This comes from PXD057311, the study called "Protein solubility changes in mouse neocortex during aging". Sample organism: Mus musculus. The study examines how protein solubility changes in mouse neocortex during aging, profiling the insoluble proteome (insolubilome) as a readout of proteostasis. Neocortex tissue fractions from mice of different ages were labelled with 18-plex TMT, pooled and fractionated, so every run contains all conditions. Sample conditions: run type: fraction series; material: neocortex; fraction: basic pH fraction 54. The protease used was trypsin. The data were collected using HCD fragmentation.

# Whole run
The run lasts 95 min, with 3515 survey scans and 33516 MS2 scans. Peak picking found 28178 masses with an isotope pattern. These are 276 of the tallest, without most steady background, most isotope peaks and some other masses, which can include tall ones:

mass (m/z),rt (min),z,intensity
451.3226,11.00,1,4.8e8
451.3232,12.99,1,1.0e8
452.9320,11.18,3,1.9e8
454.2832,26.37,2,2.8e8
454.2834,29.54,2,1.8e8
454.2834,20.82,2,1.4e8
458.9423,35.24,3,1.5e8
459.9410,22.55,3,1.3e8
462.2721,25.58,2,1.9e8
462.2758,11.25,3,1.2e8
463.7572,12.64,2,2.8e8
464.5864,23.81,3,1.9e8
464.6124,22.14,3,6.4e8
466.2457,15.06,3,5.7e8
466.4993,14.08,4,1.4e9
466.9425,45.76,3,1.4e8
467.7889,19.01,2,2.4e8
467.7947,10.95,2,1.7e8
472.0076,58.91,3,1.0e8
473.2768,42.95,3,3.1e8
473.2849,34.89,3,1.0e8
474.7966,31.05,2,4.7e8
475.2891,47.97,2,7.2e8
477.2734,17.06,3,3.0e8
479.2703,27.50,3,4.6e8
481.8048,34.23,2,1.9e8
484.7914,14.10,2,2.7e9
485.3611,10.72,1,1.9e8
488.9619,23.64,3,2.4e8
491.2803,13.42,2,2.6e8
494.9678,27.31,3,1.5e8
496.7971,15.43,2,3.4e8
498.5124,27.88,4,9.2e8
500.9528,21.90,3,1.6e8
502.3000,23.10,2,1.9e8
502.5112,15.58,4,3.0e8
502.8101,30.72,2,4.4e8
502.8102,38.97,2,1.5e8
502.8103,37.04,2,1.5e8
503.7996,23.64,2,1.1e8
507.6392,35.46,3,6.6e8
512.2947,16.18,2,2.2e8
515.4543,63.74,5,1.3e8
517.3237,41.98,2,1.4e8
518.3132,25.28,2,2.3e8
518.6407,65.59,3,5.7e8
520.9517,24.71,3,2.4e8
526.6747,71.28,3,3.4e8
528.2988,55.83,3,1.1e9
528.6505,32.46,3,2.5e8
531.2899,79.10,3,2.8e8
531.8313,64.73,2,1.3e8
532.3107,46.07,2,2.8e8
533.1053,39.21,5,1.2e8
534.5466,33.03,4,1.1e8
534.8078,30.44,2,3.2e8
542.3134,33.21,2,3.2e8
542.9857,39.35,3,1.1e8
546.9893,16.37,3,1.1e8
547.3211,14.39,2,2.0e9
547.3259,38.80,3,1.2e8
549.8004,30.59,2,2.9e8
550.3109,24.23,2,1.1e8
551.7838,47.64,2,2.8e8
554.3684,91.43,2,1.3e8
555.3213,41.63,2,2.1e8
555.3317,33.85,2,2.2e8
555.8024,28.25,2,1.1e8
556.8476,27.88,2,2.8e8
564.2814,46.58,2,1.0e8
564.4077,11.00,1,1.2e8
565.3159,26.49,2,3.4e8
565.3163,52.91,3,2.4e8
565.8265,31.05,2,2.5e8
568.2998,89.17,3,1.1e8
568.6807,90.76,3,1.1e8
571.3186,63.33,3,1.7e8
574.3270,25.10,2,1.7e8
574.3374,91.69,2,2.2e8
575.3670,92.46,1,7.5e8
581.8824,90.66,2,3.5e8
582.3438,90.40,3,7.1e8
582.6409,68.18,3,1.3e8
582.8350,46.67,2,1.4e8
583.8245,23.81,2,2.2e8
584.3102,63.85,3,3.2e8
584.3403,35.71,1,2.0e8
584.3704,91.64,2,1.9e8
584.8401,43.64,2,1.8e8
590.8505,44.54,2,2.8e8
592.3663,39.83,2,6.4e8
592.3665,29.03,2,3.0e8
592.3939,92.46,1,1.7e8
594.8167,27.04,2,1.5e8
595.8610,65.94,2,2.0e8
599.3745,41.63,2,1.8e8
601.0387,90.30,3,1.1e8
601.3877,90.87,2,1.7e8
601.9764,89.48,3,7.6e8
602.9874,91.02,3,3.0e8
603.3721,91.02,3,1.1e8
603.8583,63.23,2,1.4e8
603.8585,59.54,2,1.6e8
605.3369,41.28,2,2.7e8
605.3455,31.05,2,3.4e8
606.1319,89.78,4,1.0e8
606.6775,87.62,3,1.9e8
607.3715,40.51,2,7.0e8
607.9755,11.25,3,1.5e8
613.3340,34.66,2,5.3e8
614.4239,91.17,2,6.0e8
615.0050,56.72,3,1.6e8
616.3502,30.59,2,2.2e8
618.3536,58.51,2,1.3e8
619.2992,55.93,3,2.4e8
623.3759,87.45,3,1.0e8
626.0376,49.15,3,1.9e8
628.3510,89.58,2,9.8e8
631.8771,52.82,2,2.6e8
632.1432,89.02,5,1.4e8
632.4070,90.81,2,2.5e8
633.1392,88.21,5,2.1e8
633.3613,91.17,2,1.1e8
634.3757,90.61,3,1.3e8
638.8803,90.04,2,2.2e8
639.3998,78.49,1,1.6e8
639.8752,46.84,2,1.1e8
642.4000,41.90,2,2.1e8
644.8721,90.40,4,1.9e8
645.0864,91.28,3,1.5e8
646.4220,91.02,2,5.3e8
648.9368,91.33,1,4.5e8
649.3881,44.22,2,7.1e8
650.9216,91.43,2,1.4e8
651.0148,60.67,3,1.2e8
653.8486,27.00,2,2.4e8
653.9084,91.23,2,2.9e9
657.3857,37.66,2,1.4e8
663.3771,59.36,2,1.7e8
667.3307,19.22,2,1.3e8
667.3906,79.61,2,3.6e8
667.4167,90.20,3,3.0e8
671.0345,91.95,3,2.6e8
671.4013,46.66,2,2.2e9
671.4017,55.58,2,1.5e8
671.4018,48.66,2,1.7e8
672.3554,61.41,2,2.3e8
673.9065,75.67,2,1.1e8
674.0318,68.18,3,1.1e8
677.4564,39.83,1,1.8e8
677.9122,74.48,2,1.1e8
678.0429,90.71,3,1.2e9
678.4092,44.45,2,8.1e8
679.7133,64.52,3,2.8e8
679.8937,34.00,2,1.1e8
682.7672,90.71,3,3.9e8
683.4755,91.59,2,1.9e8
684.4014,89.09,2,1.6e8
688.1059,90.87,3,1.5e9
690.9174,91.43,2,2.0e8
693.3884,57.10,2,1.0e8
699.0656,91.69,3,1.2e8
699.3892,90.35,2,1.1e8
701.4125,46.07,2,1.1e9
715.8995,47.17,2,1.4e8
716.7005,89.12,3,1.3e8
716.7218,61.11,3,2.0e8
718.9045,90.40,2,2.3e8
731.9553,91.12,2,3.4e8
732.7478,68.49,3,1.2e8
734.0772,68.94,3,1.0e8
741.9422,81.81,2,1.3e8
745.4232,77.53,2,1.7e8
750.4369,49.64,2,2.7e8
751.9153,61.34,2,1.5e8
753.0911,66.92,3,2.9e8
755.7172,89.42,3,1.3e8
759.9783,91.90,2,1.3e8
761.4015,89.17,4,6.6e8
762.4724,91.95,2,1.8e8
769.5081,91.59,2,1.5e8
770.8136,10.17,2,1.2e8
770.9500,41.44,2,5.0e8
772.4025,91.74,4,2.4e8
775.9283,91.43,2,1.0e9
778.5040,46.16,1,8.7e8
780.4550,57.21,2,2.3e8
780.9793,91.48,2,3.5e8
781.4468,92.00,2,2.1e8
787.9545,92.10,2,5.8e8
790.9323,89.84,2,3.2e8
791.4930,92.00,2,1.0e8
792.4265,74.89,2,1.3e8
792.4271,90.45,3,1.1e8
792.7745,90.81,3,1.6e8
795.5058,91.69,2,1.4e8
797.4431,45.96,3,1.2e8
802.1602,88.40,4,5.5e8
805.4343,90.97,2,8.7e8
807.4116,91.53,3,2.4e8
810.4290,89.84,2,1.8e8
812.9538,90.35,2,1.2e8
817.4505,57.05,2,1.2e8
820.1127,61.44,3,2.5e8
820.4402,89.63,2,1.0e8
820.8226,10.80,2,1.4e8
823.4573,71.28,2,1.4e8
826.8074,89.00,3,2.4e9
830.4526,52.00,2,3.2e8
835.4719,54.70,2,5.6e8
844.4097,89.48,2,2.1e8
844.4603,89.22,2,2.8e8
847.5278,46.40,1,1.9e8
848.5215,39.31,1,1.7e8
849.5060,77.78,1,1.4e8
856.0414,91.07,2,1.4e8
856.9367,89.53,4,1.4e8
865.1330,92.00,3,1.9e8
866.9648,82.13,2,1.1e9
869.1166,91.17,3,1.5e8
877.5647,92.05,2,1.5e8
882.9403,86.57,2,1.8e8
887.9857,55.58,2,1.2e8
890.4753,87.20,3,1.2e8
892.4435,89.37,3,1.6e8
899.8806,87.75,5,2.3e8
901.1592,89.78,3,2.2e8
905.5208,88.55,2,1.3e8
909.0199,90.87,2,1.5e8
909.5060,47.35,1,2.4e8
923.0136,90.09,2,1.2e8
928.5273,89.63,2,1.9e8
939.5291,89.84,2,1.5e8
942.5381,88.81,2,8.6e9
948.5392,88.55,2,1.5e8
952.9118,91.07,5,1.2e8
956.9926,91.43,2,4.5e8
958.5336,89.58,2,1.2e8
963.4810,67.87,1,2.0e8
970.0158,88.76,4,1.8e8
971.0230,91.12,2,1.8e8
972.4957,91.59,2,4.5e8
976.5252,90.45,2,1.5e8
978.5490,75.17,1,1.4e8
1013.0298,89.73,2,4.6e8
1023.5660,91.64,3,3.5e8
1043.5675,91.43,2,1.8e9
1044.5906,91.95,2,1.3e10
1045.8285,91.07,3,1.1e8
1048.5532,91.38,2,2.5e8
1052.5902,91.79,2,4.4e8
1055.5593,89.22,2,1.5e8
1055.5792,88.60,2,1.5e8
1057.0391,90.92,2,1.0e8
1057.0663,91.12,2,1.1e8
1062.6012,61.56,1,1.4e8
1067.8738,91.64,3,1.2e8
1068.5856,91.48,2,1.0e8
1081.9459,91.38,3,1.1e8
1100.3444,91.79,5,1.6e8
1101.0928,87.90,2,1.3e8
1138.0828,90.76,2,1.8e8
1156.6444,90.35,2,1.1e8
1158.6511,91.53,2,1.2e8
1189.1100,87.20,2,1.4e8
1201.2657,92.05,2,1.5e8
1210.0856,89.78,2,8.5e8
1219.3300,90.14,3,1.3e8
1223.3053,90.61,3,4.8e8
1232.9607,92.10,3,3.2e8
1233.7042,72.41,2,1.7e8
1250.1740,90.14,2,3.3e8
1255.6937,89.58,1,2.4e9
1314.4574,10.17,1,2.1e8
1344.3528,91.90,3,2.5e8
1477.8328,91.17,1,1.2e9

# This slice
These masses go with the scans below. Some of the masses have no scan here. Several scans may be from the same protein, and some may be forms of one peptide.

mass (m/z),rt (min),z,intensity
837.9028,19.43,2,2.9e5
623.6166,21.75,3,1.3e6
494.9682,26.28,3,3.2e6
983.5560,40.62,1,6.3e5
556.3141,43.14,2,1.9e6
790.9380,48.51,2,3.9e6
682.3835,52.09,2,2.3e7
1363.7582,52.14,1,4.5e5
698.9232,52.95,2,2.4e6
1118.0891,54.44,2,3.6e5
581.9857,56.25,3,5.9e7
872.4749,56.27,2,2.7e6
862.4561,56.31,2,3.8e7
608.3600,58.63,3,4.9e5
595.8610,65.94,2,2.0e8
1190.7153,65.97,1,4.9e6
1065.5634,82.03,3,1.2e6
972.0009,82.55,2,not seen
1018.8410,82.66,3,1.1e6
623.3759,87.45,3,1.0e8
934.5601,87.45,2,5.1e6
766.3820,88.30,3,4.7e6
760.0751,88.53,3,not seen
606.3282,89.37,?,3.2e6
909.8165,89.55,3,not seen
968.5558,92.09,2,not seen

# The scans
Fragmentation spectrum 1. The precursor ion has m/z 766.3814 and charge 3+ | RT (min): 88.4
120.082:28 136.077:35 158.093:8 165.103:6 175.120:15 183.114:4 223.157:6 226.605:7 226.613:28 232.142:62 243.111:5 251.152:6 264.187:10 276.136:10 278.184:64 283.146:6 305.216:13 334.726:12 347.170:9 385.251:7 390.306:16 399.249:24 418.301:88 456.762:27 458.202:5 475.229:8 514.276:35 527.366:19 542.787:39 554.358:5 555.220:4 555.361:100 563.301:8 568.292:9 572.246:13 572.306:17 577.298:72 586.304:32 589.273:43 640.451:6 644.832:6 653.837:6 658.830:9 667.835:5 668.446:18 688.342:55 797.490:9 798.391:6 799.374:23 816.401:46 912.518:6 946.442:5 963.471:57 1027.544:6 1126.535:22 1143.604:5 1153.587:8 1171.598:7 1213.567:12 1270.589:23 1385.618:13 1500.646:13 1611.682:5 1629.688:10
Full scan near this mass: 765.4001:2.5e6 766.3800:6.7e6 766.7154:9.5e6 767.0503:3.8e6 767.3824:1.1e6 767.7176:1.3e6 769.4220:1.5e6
Sequence: [TMTpro]-IHIEDDGSYFQVNQDGR (high, 99%)
Protein: Cytosolic iron-sulfur assembly component 3 (Ciao3, Q7TMW6)
Assignments: 555.361 b2; 418.301 b1; 577.298 b8-18^2+; 278.184 b2^2+; 232.142 y2; 963.471 y8; 688.342 y6; 816.401 y7; 589.273 y5; 542.787 b7^2+; 514.276 b6^2+; 136.077 immonium Y; 586.304 b8^2+; 120.082 immonium F; 456.762 b5^2+; 399.249 b4^2+; 1270.589 y11; 799.374 y7-17; 1126.535 y9; 527.366 a2; 668.446 b3; 390.306 a1; 175.120 y1; 572.246 y5-17; 1500.646 y13; 305.216 intact tag; 1385.618 y12; 334.726 b3^2+; 1213.567 y10; 276.136 int. FQ; 1629.688 y14; 797.490 b4; 347.170 y3; 658.830 b9-18^2+; 1153.587 b8-18; 475.229 y4; 158.093 y1-17; 1171.598 b8; 223.157 int. HI-28; 912.518 b5; 798.391 y7-18; 640.451 a3; 251.152 int. HI; 1027.544 b6; 243.111 int. NQ; 458.202 y4-17; 1143.604 a8; 946.442 y8-17; 1611.682 y14-18; 667.835 b9^2+

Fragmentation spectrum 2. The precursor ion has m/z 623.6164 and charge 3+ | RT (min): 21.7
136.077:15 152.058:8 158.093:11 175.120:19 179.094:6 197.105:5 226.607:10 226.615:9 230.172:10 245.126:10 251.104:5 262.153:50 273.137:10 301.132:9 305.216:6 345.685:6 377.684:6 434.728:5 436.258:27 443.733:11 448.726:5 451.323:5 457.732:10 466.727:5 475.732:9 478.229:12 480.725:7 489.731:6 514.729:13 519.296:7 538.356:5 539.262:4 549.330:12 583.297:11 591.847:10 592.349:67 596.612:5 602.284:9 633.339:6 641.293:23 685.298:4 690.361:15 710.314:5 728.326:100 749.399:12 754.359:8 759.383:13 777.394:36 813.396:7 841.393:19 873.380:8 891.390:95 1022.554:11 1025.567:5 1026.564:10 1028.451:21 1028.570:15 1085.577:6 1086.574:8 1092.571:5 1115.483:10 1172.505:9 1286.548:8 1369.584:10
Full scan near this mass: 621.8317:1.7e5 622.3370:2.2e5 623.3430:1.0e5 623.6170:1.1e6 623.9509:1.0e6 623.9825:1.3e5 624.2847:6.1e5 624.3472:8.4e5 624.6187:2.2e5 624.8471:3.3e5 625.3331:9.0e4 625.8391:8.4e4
Sequence: [TMTpro]-MM[Oxidation]NGSHYSYSESR (high, 98%)
Protein: Parkinson disease protein 7 homolog (Park7, Q99LX0)
Assignments: 728.326 y6; 891.390 y7; 262.153 y2; 777.394 b5-64; 436.258 b1; 641.293 y5; 1028.451 y8; 841.393 b5; 175.120 y1; 136.077 immonium Y; 690.361 b4-64; 514.729 y8^2+; 478.229 y4; 158.093 y1-17; 583.297 b2; 1369.584 y12-64; 1115.483 y9; 273.137 int. HY-28; 245.126 y2-17; 301.132 int. HY; 1172.505 y10; 602.284 prec-64^3+; 873.380 y7-18; 1286.548 y11; 754.359 b4; 480.725 b6-18^2+; 519.296 b2-64; 813.396 a5; 633.339 b3-64; 305.216 intact tag; 489.731 b6^2+; 710.314 y6-18; 251.104 int. YS

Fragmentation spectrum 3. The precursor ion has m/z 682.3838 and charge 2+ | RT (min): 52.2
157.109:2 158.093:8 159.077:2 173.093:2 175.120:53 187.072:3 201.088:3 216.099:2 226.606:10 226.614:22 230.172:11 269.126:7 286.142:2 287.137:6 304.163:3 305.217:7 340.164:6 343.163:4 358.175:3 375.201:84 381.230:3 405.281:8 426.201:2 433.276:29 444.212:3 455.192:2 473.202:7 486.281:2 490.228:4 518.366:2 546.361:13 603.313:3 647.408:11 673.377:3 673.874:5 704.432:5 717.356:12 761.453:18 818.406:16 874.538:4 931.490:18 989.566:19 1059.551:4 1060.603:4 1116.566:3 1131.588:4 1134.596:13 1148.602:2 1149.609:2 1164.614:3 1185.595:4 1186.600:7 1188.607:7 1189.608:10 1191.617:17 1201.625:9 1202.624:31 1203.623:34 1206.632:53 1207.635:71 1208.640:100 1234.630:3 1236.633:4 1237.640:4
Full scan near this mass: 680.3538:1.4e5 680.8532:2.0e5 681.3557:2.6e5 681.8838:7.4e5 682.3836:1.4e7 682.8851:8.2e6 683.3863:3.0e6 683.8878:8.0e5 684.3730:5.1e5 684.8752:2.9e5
Sequence: [TMTpro]-QLTGGLDAER (high, 99%)
Protein: Eukaryotic translation initiation factor 4 gamma, 3 (Eif4g3, A0AAA9WW03)
Assignments: 375.201 y3; 175.120 y1; 433.276 b1; 989.566 b7; 761.453 b5; 931.490 y9; 818.406 y8; 546.361 b2; 717.356 y7; 647.408 b3; 158.093 y1-17; 405.281 a1; 305.217 intact tag; 473.202 y4-17; 287.137 y2-17; 704.432 b4; 673.874 prec-17^2+; 874.538 b6; 343.163 int. GGLD; 1060.603 b8; 490.228 y4; 201.088 int. AE; 304.163 y2; 187.072 int. DA; 603.313 y5; 673.377 prec-18^2+; 358.175 y3-17; 173.093 int. AE-28; 518.366 a2; 286.142 int. GLD; 157.109 y1-18; 216.099 int. TGG; 159.077 int. TG

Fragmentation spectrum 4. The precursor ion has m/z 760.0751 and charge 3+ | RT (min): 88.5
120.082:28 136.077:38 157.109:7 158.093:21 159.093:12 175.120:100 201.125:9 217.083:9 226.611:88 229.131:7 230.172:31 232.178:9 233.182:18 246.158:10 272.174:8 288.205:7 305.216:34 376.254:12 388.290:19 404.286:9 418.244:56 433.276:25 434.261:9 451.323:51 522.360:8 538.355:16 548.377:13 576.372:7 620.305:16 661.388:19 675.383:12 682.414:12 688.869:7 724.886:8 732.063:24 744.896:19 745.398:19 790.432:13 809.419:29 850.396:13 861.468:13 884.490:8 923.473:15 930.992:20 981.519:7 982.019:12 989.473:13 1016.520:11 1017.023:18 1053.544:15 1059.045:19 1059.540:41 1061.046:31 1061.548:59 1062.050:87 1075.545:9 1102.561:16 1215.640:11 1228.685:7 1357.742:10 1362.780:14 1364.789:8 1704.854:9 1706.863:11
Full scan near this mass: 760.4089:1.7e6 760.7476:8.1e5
Sequence: [TMTpro]-QLDEANALLRTESDTAAR (high, 99%)
Protein: Rho-associated protein kinase 2 (Rock2, P70336)
Assignments: 175.120 y1; 418.244 y4; 305.216 intact tag; 809.419 y15^2+; 433.276 b1; 158.093 y1-17; 930.992 b14^2+; 661.388 b3; 745.398 y14^2+ M+1; 744.896 y14^2+; 1102.561 y10-17; 620.305 y6; 923.473 y17^2+; 861.468 b5; 850.396 y8; 989.473 y9-17; 790.432 b4; 982.019 b15^2+ M+1; 1215.640 y11-17; 246.158 y2; 157.109 y1-18; 981.519 b15^2+; 229.131 y2-17

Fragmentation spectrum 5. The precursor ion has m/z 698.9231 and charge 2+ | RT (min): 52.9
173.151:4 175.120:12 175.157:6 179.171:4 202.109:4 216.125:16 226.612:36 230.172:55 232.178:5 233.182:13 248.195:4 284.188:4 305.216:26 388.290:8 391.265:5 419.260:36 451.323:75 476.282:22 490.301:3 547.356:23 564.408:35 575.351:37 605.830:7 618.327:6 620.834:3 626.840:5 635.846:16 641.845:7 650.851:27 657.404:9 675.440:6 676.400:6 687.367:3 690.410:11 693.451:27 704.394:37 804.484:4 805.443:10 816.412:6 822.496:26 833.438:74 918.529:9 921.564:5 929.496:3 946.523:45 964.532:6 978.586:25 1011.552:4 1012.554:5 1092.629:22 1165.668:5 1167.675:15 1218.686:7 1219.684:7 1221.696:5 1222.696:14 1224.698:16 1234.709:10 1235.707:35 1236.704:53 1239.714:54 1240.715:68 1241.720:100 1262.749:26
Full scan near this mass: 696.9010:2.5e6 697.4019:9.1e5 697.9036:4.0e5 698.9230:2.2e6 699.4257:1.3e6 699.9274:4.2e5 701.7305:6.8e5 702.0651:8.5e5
Sequence: [TMTpro]-NGVEEIK[TMTpro] (high, 99%)
Protein: Rho-associated protein kinase 2 (Rock2, P70336) (or a close relative)
Assignments: 451.323 y1; 833.438 b5; 946.523 b6; 575.351 b3; 704.394 b4; 419.260 b1; 564.408 y2; 693.451 y3; 305.216 intact tag; 822.496 y4; 978.586 y6; 547.356 a3; 476.282 b2; 690.410 prec-17^2+; 805.443 a5; 918.529 a6; 816.412 b5-17; 675.440 y3-18; 676.400 a4; 391.265 a1; 921.564 y5; 804.484 y4-18; 929.496 b6-17; 687.367 b4-17

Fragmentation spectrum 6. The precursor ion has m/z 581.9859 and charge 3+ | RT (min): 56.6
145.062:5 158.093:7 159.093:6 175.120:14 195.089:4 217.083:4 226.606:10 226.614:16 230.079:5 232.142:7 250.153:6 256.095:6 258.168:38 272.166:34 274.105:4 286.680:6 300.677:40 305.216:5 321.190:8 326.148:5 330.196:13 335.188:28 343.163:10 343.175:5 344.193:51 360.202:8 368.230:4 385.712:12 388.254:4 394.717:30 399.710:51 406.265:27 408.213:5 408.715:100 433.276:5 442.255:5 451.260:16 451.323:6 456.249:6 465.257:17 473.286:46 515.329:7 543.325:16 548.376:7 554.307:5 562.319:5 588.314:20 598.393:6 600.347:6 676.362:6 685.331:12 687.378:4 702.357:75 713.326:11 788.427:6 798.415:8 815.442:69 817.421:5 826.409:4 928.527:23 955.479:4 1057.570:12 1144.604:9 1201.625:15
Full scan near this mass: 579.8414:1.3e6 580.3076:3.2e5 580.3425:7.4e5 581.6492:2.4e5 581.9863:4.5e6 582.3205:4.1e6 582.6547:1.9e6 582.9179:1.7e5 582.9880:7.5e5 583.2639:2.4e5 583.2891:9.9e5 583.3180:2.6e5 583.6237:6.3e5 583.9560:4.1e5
Sequence: [TMTpro]-THGSEIINDLQGR (high, 99%)
Protein: Rho-associated protein kinase 2 (Rock2, P70336)
Assignments: 408.715 b5^2+; 702.357 y6; 815.442 y7; 399.710 b5-18^2+; 344.193 b4^2+; 473.286 y4; 300.677 b3^2+; 272.166 b2^2+; 335.188 b4-18^2+; 406.265 b1; 928.527 y8; 588.314 y5; 465.257 b6^2+; 543.325 b2; 1201.625 y11; 175.120 y1; 685.331 y6-17; 1057.570 y9; 343.163 int. IND; 1144.604 y10; 360.202 y3; 798.415 b5-18; 515.329 a2; 232.142 y2; 158.093 y1-17; 600.347 b3; 456.249 b6-18^2+; 256.095 int. GSE-18; 343.175 y3-17; 305.216 intact tag; 230.079 int. ND; 145.062 int. GS; 687.378 b4; 274.105 int. GSE; 195.089 int. HG; 217.083 int. SE

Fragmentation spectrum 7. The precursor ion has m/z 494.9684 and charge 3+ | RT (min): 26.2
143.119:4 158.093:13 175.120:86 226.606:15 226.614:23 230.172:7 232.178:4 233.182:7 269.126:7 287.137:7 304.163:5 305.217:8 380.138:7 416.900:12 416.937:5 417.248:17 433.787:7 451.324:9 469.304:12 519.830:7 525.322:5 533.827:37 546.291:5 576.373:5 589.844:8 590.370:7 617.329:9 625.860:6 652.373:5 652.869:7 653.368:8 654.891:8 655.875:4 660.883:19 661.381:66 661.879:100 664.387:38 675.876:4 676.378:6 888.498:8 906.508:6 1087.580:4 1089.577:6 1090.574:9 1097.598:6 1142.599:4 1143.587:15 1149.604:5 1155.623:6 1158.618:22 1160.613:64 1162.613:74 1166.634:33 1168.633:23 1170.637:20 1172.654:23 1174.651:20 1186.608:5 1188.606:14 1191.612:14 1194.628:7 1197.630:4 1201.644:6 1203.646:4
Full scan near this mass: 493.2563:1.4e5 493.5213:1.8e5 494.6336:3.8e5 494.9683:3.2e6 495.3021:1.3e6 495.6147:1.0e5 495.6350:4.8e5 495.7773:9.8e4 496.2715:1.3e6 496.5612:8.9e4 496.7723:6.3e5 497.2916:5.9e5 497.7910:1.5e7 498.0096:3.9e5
Sequence: [TMTpro]-EK[TMTpro]AEIER (high, 98%)
Protein: Microfibrillar-associated protein 1A (Mfap1a, C0HKD8)
Assignments: 175.120 y1; 533.827 b4^2+; 417.248 y3; 158.093 y1-17; 469.304 b3^2+; 617.329 y5; 654.891 b6^2+; 305.217 intact tag; 433.787 b2^2+; 287.137 y2-17; 590.370 b5^2+; 304.163 y2; 546.291 y4; 525.322 y6^2+

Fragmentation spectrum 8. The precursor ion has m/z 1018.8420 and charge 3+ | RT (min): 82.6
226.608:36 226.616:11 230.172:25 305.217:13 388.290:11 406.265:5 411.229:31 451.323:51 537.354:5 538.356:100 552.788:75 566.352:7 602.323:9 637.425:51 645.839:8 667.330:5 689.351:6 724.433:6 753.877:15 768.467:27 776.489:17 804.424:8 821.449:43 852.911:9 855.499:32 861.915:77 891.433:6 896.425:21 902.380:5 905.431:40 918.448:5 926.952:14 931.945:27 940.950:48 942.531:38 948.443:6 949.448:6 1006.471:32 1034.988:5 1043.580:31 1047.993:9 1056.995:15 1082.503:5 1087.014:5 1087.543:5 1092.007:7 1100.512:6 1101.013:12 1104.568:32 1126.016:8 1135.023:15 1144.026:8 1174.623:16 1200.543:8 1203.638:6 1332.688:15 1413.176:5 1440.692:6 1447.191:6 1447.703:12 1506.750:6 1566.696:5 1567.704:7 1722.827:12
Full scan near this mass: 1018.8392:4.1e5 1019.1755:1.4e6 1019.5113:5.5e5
Sequence: [TMTpro]-TSGRDPADVSSETDSAMTSSMVSK[TMTpro] (high, 99%)
Protein: Beclin 1-associated autophagy-related key regulator (Atg14, Q8CDJ3)
Assignments: 538.356 y2; 861.915 b14^2+; 552.788 b8^2+; 451.323 y1; 637.425 y3; 940.950 b16^2+; 821.449 b5; 905.431 b15^2+; 942.531 y6; 1006.471 b17^2+; 1104.568 b8; 855.499 y5; 1043.580 y7; 411.229 b5^2+; 768.467 y4; 931.945 b16-18^2+; 896.425 b15-18^2+; 1174.623 y8; 1056.995 b18^2+; 753.877 b12^2+; 1332.688 y10; 1135.023 b20-18^2+; 305.217 intact tag; 1722.827 b14; 1101.013 b19^2+ M+1; 1047.993 b18-18^2+; 602.323 b9^2+; 852.911 b14-18^2+; 804.424 b5-17; 1144.026 b20^2+; 1200.543 b21-18^2+; 645.839 b10^2+; 1092.007 b19-17^2+; 1100.512 b19^2+; 689.351 b11^2+; 1203.638 b9; 1506.750 b12; 406.265 b1; 1087.543 b8-17

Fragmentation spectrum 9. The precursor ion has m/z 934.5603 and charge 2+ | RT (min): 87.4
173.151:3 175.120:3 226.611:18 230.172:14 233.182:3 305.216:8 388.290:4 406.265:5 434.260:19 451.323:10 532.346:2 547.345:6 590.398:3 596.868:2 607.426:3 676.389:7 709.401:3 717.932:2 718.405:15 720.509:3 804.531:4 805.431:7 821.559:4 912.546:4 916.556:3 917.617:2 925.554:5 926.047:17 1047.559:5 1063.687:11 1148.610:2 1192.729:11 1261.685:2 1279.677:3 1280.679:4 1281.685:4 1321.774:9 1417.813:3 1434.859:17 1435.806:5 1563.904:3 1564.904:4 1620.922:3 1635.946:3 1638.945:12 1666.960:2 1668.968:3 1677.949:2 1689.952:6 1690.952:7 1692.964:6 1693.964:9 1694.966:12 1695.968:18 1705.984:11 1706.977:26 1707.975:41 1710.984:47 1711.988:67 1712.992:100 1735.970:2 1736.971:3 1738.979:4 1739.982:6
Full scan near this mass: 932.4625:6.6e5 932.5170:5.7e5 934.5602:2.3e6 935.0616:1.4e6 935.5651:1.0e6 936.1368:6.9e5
Sequence: [TMTpro]-ELEEEITLRK[TMTpro] (high, 99%)
Protein: Rho-associated protein kinase 2 (Rock2, P70336)
Assignments: 434.260 b1; 926.047 prec-17^2+; 1434.859 y9; 1192.729 y7; 1063.687 y6; 451.323 y1; 1321.774 y8; 305.216 intact tag; 676.389 b3; 805.431 b4; 547.345 b2; 406.265 a1; 925.554 prec-18^2+; 1047.559 b6; 821.559 y4; 804.531 y4-17; 720.509 y3; 590.398 y2-17; 607.426 y2; 709.401 b9^2+; 917.617 y5-17; 1148.610 b7; 532.346 y6^2+; 717.932 y9^2+; 1261.685 b8; 596.868 y7^2+

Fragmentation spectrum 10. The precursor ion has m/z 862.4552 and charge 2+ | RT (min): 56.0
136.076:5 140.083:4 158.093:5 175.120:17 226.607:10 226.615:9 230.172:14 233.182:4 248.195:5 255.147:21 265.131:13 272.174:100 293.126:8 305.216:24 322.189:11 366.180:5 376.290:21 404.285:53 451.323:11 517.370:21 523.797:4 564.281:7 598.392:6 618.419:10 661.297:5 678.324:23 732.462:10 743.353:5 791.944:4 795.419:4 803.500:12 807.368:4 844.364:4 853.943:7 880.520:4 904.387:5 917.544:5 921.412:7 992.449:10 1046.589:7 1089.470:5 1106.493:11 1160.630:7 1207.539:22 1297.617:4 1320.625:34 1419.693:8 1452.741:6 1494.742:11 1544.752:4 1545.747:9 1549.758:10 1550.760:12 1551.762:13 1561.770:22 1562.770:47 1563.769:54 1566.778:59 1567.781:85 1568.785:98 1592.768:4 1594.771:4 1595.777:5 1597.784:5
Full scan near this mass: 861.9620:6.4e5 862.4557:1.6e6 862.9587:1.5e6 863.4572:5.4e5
Sequence: [TMTpro]-VITNANENYEPR (high, 99%)
Protein: Complement C1q subcomponent subunit B (C1qb, P14106)
Assignments: 272.174 y2; 404.285 b1; 1320.625 y11; 305.216 intact tag; 678.324 y5; 1207.539 y10; 255.147 y2-17; 376.290 a1; 517.370 b2; 175.120 y1; 803.500 b5; 1106.493 y9; 732.462 b4; 618.419 b3; 992.449 y8; 1160.630 b8; 1046.589 b7; 853.943 prec-17^2+; 564.281 y4; 921.412 y7; 1452.741 b10; 136.076 immonium Y; 661.297 y5-17; 904.387 y7-17; 158.093 y1-17; 1089.470 y9-17; 917.544 b6; 807.368 y6

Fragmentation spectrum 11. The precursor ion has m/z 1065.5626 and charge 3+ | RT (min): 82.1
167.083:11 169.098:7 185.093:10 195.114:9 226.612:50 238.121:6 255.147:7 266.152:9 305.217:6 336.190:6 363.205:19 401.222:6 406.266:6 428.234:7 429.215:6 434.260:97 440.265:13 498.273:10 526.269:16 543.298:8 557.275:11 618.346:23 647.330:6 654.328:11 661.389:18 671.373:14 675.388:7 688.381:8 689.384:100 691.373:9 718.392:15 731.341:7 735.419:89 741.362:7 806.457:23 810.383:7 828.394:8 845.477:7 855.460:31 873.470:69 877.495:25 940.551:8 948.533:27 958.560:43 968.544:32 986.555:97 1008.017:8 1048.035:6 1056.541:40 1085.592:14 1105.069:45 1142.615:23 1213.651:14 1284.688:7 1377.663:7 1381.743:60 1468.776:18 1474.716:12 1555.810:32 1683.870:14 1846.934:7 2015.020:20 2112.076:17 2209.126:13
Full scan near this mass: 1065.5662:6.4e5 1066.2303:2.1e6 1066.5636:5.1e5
Sequence: [TMTpro]-EPSAPSIPPPAYQSSPAAGHAAAPPTPAPR (high, 99%)
Protein: Programmed cell death 6-interacting protein (Pdcd6ip, Q9WU78)
Assignments: 689.384 b4; 434.260 b1; 986.555 b7; 735.419 y7; 873.470 b6; 1381.743 y15; 1105.069 y23^2+; 958.560 a7; 1056.541 y22^2+; 1555.810 y17; 968.544 b7-18; 855.460 b6-18; 948.533 y10; 877.495 y9; 618.346 b3; 806.457 y8; 1142.615 y12; 2015.020 y21; 363.205 int. PPPA; 1468.776 y16; 661.389 a4; 2112.076 y22; 526.269 int. PPPAY; 718.392 y7-17; 671.373 b4-18; 1683.870 y18; 1213.651 y13; 1085.592 y11; 440.265 y4; 2209.126 y23; 654.328 int. PPPAYQ; 557.275 int. PPAYQ; 167.083 int. PS-18; 185.093 int. PS; 691.373 y15^2+; 266.152 int. PPA; 195.114 int. PP; 543.298 y11^2+; 1008.017 y21^2+; 169.098 int. AP; 845.477 a6; 1846.934 y19; 1284.688 y14; 255.147 y2-17; 1048.035 y22-17^2+; 406.266 a1; 429.215 int. PPAY; 305.217 intact tag

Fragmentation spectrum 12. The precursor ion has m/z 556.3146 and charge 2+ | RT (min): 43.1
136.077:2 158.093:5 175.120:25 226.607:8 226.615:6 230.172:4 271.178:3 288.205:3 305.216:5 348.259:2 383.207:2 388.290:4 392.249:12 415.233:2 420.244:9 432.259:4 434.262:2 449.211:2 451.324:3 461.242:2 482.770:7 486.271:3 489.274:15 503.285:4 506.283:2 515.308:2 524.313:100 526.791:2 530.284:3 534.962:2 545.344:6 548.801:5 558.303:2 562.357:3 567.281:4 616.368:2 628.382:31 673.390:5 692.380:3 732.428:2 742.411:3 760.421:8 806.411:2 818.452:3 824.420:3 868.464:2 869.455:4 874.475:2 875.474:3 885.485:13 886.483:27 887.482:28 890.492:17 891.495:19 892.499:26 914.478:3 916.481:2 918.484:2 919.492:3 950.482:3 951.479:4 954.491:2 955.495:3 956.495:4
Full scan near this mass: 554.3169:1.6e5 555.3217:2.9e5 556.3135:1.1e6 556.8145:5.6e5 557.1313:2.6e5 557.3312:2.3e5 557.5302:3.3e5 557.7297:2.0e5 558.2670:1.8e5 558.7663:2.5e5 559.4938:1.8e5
Sequence: [TMTpro]-DM[Oxidation]LGSLR (high, 99%)
Protein: Cdc42 effector protein 4 (Cdc42ep4, Q9JM96)
Assignments: 524.313 prec-64^2+; 628.382 y6-64; 175.120 y1; 392.249 a1; 420.244 b1; 760.421 b5-64; 545.344 y5; 305.216 intact tag; 158.093 y1-17; 673.390 b4-64; 503.285 b2-64; 432.259 y4; 567.281 b2; 692.380 y6; 271.178 y2-17; 919.492 b6-18; 288.205 y2; 824.420 b5; 616.368 b3-64; 415.233 y4-17; 806.411 b5-18

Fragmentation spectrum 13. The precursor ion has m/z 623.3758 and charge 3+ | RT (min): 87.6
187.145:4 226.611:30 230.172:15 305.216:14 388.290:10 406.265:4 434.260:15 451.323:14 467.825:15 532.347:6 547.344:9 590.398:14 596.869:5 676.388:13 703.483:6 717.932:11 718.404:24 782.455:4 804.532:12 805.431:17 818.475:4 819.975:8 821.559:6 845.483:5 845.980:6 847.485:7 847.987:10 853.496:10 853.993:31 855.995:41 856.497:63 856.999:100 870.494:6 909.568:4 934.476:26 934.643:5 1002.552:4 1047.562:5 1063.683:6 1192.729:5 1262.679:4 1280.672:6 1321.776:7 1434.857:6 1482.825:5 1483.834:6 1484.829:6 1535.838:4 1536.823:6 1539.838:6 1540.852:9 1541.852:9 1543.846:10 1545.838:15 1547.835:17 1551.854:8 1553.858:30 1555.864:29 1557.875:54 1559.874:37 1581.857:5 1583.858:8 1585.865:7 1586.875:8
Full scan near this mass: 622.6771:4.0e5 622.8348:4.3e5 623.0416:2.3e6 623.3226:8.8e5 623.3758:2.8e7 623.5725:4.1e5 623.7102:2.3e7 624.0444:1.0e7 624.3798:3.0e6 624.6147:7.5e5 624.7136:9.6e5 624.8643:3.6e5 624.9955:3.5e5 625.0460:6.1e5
The same neutral mass as scan 9, at another charge and at about the same time. The peaks in common include scan 9's y4, y6, y6^2+, y7, y7^2+, y8, y9 and y9^2+.
Sequence: [TMTpro]-ELEEEITLRK[TMTpro] (high, 99%)
Protein: Rho-associated protein kinase 2 (Rock2, P70336)
Assignments: 934.476 b5; 805.431 b4; 467.825 y5^2+; 434.260 b1; 305.216 intact tag; 590.398 y2-17; 451.323 y1; 676.388 b3; 804.532 y4-17; 717.932 y9^2+; 547.344 b2; 1321.776 y8; 1063.683 y6; 532.347 y6^2+; 1434.857 y9; 821.559 y4; 703.483 y3-17; 1192.729 y7; 596.869 y7^2+; 934.643 y5; 1047.562 b6; 406.265 a1

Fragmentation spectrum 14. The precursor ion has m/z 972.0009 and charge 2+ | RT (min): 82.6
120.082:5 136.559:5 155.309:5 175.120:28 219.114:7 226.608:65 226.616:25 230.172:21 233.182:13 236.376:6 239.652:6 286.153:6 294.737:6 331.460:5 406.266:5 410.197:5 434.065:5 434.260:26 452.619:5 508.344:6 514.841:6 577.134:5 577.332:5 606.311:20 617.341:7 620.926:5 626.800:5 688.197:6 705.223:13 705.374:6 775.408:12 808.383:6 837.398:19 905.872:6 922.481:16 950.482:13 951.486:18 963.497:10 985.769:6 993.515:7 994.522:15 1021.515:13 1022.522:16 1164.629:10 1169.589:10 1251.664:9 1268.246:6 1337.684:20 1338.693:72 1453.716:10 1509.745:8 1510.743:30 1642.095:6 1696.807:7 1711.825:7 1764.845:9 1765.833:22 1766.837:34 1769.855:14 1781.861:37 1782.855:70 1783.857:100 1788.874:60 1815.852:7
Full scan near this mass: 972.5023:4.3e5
Sequence: [TMTpro]-EGDSSGLAFASNSLQR (high, 99%)
Protein: Partitioning defective 6 homolog alpha (Pard6a, Q9Z101)
Assignments: 175.120 y1; 434.260 b1; 606.311 b3; 1337.684 y13; 837.398 b6; 1022.522 b8 M+1; 922.481 y8; 950.482 b7; 1021.515 b8; 775.408 y7; 1509.745 y15; 993.515 y9; 617.341 y5; 286.153 y2-17; 120.082 immonium F; 406.266 a1

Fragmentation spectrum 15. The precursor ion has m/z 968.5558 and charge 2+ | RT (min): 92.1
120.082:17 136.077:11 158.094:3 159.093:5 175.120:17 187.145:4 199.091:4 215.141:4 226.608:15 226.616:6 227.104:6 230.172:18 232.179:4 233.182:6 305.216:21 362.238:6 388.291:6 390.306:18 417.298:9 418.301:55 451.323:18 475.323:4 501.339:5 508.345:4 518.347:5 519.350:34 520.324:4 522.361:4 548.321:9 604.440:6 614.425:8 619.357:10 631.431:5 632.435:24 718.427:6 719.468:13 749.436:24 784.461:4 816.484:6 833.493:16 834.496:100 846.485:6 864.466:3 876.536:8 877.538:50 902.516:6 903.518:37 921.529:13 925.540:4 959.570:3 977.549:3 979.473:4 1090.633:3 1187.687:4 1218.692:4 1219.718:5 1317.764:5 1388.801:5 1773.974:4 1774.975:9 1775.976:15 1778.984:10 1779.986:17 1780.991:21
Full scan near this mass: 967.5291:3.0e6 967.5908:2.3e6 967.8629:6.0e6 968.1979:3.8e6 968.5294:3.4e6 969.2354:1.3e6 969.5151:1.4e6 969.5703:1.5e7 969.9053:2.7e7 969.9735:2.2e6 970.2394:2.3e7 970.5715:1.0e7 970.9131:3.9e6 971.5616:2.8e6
Sequence: [TMTpro]-GWAVQLLDLTFAAAR (high, 99%)
Protein: Ribitol 5-phosphate transferase FKRP (Fkrp, Q8CG64)
Assignments: 749.436 y7; 305.216 intact tag; 175.120 y1; 120.082 immonium F; 619.357 b3; 548.321 b2; 846.485 b5; 718.427 b4; 362.238 b1; 1388.801 y13; 1317.764 y12; 159.093 immonium W; 1218.692 y11; 1187.687 b8; 520.324 a2; 1090.633 y10; 158.094 y1-17; 864.466 y8; 977.549 y9; 959.570 b6

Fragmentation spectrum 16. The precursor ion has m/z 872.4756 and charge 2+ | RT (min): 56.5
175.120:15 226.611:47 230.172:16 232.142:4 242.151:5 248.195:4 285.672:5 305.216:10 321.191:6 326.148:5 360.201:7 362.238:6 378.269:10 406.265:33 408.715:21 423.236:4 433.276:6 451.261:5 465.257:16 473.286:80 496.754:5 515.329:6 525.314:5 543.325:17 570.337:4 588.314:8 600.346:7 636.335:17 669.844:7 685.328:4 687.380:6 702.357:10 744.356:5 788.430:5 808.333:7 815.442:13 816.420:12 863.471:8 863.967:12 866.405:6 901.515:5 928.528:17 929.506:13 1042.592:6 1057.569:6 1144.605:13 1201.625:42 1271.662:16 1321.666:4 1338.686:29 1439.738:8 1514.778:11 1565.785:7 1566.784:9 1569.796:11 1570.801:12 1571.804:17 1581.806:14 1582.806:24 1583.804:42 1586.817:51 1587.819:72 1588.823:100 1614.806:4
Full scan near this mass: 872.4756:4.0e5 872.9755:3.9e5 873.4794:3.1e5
The same neutral mass as scan 6, at another charge and at about the same time. Recurring here: that scan's y4, y5, y6, y7, y8, y9, y10 and y11.
Sequence: [TMTpro]-THGSEIINDLQGR (high, 99%)
Protein: Rho-associated protein kinase 2 (Rock2, P70336)
Assignments: 473.286 y4; 1201.625 y11; 406.265 b1; 1338.686 y12; 636.335 b9^2+; 928.528 y8; 543.325 b2; 465.257 b6^2+; 1271.662 b9; 175.120 y1; 929.506 b6; 815.442 y7; 1144.605 y10; 816.420 b5; 863.967 prec-17^2+; 702.357 y6; 305.216 intact tag; 378.269 a1; 588.314 y5; 863.471 prec-18^2+; 600.346 b3; 360.201 y3; 669.844 y12^2+; 1042.592 b7; 515.329 a2; 1057.569 y9; 687.380 b4; 242.151 int. LQ; 525.314 b2-18; 788.430 a5; 901.515 a6; 232.142 y2; 1321.666 y12-17; 685.328 y6-17

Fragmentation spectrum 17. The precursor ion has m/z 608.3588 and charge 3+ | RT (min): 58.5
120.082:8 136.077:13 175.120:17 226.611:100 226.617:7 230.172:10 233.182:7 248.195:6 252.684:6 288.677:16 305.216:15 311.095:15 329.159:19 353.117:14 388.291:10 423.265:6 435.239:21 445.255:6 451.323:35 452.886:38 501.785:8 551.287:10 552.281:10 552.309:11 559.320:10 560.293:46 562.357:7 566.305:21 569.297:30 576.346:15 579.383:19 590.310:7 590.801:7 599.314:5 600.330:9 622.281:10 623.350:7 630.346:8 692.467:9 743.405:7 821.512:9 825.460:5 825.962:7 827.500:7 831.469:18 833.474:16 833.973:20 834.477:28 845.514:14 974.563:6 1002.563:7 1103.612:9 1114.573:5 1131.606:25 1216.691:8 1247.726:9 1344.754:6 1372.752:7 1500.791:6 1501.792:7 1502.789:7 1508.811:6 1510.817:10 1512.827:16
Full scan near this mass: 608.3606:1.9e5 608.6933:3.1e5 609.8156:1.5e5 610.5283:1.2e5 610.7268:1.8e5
Sequence: [TMTpro]-RDPSLEEIQK[TMTpro] (high, 99%)
Protein: Stathmin-4 (Stmn4, P63042)
Assignments: 451.323 y1; 1131.606 b7; 566.305 b7^2+; 579.383 y2; 288.677 b2^2+; 576.346 b2; 305.216 intact tag; 559.320 b2-17; 1103.612 a7; 1247.726 y8; 692.467 y3; 821.512 y4; 501.785 b6^2+; 1372.752 b9; 1002.563 b6; 562.357 y2-17; 743.405 b4-17; 974.563 a6; 1344.754 y9-18; 1114.573 b7-17

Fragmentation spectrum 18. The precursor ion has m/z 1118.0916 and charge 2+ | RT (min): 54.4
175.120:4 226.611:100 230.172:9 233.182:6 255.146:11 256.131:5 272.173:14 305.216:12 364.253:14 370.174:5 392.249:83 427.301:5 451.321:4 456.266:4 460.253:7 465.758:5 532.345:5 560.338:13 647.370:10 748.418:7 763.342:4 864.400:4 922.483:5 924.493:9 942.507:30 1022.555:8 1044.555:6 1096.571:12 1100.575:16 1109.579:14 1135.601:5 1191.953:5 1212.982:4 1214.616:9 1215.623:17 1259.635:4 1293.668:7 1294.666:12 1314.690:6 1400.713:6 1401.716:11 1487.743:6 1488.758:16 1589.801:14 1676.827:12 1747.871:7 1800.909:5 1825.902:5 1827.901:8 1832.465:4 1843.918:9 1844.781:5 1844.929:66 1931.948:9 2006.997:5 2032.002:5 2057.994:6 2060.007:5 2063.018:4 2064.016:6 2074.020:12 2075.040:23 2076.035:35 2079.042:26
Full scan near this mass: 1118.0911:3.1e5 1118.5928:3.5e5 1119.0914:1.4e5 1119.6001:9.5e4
Sequence: [TMTpro]-SPASTSSVNGTPGSQLSTPR (high, 99%)
Protein: Serine/threonine-protein kinase DCLK1 (Dclk1, Q9JLM8)
Assignments: 392.249 b1; 1844.929 b17-18; 942.507 y9; 1100.575 y11; 1109.579 prec-17^2+; 272.173 y2; 364.253 a1; 560.338 b3; 305.216 intact tag; 255.146 y2-17; 647.370 b4; 1214.616 y12; 1843.918 y19; 924.493 y9-18; 460.253 y4; 748.418 b5; 1293.668 b11; 1487.743 y15; 1400.713 y14; 1135.601 b9; 256.131 int. PAS; 532.345 a3; 1825.902 y19-18; 922.483 b7; 370.174 int. NGTP; 175.120 y1

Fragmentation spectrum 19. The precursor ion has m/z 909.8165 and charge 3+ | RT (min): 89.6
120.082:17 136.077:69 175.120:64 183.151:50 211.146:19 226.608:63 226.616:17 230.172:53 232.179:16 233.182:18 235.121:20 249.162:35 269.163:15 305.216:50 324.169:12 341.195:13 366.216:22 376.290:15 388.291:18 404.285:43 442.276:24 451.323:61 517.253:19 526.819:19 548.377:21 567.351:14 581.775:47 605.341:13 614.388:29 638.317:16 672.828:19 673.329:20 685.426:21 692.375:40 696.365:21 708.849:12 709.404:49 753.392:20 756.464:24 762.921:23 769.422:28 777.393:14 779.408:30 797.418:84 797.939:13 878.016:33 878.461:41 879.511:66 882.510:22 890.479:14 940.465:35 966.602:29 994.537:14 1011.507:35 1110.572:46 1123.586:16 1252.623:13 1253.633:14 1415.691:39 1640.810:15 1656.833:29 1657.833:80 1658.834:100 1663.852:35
Sequence: [TMTpro]-HYSPEDELSAEAQPIAAYK[TMTpro] (high, 99%)
Protein: Uncharacterized protein FLJ45252 homolog (Q6PIU9)
Assignments: 136.077 immonium Y; 451.323 y1; 305.216 intact tag; 581.775 b7^2+; 692.375 b3; 1415.691 b10-18; 614.388 y2; 966.602 y6; 756.464 y4; 442.276 b1; 685.426 y3; 673.329 b9-18^2+ M+1; 517.253 b6^2+; 672.828 b9-18^2+; 638.317 b8^2+; 605.341 b2

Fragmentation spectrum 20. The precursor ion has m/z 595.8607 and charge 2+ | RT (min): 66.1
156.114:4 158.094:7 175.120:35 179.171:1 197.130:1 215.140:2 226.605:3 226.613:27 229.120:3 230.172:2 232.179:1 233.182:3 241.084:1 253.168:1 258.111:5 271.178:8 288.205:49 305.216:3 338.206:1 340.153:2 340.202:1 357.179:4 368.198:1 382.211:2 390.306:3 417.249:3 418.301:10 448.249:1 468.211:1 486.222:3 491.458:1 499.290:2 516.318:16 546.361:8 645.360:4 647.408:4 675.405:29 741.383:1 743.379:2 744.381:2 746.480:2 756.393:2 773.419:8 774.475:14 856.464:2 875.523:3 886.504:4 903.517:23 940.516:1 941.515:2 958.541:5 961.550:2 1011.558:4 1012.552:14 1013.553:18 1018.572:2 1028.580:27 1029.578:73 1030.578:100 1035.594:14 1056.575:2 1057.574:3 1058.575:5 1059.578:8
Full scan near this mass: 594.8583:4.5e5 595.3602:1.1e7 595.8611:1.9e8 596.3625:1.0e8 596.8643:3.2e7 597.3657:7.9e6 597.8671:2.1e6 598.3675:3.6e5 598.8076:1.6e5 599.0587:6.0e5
Sequence: [TMTpro]-LQEVEIR (fairly high, 85%); else [TMTpro]-LQEVELR (very low, 15%)
Leucine and isoleucine cannot be told apart here.
Protein: Homer protein homolog 1 (Homer1, Q9Z2Y3) (or a close relative)
Assignments for the first candidate: 288.205 y2; 175.120 y1; 675.405 b3; 903.517 b5; 516.318 y4; 774.475 b4; 418.301 b1; 271.178 y2-17; 546.361 b2; 773.419 y6; 158.094 y1-17; 647.408 a3; 645.360 y5; 357.179 int. QEV; 305.216 intact tag; 417.249 y3; 390.306 a1; 486.222 int. QEVE; 875.523 a5; 746.480 a4; 756.393 y6-17; 499.290 y4-17

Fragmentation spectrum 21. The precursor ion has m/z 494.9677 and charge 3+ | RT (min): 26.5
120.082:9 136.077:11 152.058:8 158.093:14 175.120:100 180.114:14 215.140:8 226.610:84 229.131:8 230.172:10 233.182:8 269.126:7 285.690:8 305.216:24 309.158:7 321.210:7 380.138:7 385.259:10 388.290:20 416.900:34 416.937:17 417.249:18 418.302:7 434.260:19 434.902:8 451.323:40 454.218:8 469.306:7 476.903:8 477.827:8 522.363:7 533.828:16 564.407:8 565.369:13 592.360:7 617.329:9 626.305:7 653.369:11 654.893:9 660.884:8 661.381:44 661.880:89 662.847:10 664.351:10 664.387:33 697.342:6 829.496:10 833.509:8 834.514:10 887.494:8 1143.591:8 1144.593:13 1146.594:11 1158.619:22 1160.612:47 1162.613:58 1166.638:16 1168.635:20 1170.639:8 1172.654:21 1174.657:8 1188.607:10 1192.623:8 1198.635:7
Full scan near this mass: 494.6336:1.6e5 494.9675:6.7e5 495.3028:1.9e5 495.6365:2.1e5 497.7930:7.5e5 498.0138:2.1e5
Same precursor as scan 7 and at about the same time. Shared peaks include that scan's b3^2+, b4^2+, b6^2+, y1, y3 and y5.
Sequence: [TMTpro]-EK[TMTpro]AEIER (fairly high, 95%)
Protein: Microfibrillar-associated protein 1A (Mfap1a, C0HKD8)
Assignments: 175.120 y1; 305.216 intact tag; 434.260 b1; 417.249 y3; 533.828 b4^2+; 158.093 y1-17; 617.329 y5; 654.893 b6^2+; 469.306 b3^2+

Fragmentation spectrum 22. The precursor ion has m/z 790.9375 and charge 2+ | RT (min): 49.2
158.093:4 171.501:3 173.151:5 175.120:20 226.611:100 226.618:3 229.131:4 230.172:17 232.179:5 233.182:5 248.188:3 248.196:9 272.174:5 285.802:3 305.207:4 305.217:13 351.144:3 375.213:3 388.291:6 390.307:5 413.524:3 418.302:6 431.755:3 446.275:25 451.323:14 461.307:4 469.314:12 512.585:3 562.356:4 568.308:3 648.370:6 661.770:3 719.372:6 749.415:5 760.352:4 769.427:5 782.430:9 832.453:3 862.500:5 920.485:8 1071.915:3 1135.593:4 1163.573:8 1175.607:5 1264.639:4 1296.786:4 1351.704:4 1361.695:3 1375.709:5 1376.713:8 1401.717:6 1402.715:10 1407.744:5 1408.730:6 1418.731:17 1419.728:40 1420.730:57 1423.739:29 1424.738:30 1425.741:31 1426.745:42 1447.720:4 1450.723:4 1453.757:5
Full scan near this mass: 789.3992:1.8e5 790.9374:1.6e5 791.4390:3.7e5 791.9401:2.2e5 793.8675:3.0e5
Sequence: [TMTpro]-TQNTLASDSLAR (fairly high, 90%)
Protein: Uncharacterized protein FLJ45252 homolog (Q6PIU9)
Assignments: 446.275 y4; 175.120 y1; 305.217 intact tag; 782.430 prec-17^2+; 719.372 y7; 648.370 b3; 749.415 b4; 862.500 b5; 1175.607 y11; 229.131 y2-17; 1135.593 b8; 158.093 y1-17; 832.453 y8

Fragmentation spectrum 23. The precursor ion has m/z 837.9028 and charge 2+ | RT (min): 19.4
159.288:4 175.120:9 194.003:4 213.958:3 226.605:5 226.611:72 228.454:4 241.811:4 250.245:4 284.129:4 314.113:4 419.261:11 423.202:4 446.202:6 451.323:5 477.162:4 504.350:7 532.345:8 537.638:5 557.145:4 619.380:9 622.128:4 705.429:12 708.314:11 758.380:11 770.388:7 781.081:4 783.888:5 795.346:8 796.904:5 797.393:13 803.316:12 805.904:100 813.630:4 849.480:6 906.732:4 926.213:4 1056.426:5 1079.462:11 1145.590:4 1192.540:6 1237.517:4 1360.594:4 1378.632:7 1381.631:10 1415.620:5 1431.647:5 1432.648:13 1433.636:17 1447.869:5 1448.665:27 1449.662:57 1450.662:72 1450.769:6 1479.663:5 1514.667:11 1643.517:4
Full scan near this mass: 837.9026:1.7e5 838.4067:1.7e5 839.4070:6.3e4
Sequence: [TMTpro]-NISNM[Oxidation]SNMNSSR (fairly high, 90%)
Protein: Glutamate receptor ionotropic, NMDA 2A (Grin2a, P35436)
Assignments: 805.904 prec-64^2+; 708.314 y6; 1079.462 y10-64; 419.261 b1; 175.120 y1; 619.380 b3; 532.345 b2; 795.346 y7; 504.350 a2; 1192.540 y11-64; 446.202 y4-17; 1056.426 y9

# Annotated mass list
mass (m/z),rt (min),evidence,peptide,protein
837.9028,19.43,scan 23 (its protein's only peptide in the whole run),[TMTpro]-NISNM[Oxidation]SNMNSSR,Grin2a (rests on one peptide)
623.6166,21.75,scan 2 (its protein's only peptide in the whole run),[TMTpro]-MM[Oxidation]NGSHYSYSESR,Park7 (rests on one peptide)
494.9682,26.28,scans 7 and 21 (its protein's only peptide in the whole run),[TMTpro]-EK[TMTpro]AEIER,Mfap1a (rests on one peptide)
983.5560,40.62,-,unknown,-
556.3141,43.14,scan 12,[TMTpro]-DM[Oxidation]LGSLR,Cdc42ep4
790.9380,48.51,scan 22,[TMTpro]-TQNTLASDSLAR,Uncharacterized protein FLJ45252 homolog (Q6PIU9)
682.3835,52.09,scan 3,[TMTpro]-QLTGGLDAER,Eif4g3
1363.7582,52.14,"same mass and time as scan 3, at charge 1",[TMTpro]-QLTGGLDAER,Eif4g3
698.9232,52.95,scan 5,[TMTpro]-NGVEEIK[TMTpro],Rock2 (or a close relative)
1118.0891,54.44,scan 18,[TMTpro]-SPASTSSVNGTPGSQLSTPR,Dclk1
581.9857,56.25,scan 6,[TMTpro]-THGSEIINDLQGR,Rock2
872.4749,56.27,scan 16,[TMTpro]-THGSEIINDLQGR,Rock2
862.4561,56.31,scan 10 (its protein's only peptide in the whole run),[TMTpro]-VITNANENYEPR,C1qb (rests on one peptide)
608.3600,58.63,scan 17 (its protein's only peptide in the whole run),[TMTpro]-RDPSLEEIQK[TMTpro],Stmn4 (rests on one peptide)
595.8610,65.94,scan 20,[TMTpro]-LQEVEIR,Homer1 (or a close relative)
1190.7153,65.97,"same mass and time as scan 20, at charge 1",[TMTpro]-LQEVEIR,Homer1 (or a close relative)
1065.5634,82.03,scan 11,[TMTpro]-EPSAPSIPPPAYQSSPAAGHAAAPPTPAPR,Pdcd6ip
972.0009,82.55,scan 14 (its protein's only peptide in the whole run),[TMTpro]-EGDSSGLAFASNSLQR,Pard6a (rests on one peptide)
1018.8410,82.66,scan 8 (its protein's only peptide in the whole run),[TMTpro]-TSGRDPADVSSETDSAMTSSMVSK[TMTpro],Atg14 (rests on one peptide)
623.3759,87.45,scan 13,[TMTpro]-ELEEEITLRK[TMTpro],Rock2
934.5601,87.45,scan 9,[TMTpro]-ELEEEITLRK[TMTpro],Rock2
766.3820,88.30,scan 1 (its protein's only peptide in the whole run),[TMTpro]-IHIEDDGSYFQVNQDGR,Ciao3 (rests on one peptide)
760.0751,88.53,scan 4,[TMTpro]-QLDEANALLRTESDTAAR,Rock2
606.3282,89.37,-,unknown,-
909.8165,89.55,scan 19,[TMTpro]-HYSPEDELSAEAQPIAAYK[TMTpro],Uncharacterized protein FLJ45252 homolog (Q6PIU9)
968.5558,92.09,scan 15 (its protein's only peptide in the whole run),[TMTpro]-GWAVQLLDLTFAAAR,Fkrp (rests on one peptide)

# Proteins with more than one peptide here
- Scans 4, 5, 6, 9, 13 and 16: 4 peptides of Rho-associated protein kinase 2 (Rock2, P70336). These scans cover residues 343-349, 483-492, 563-580 and 635-647 of its 1388 residues. 1 of the peptides could also come from a close relative.
- Scans 19 and 22: 2 peptides of Uncharacterized protein FLJ45252 homolog (Q6PIU9). These scans cover residues 20-31 and 290-308 of its 354 residues.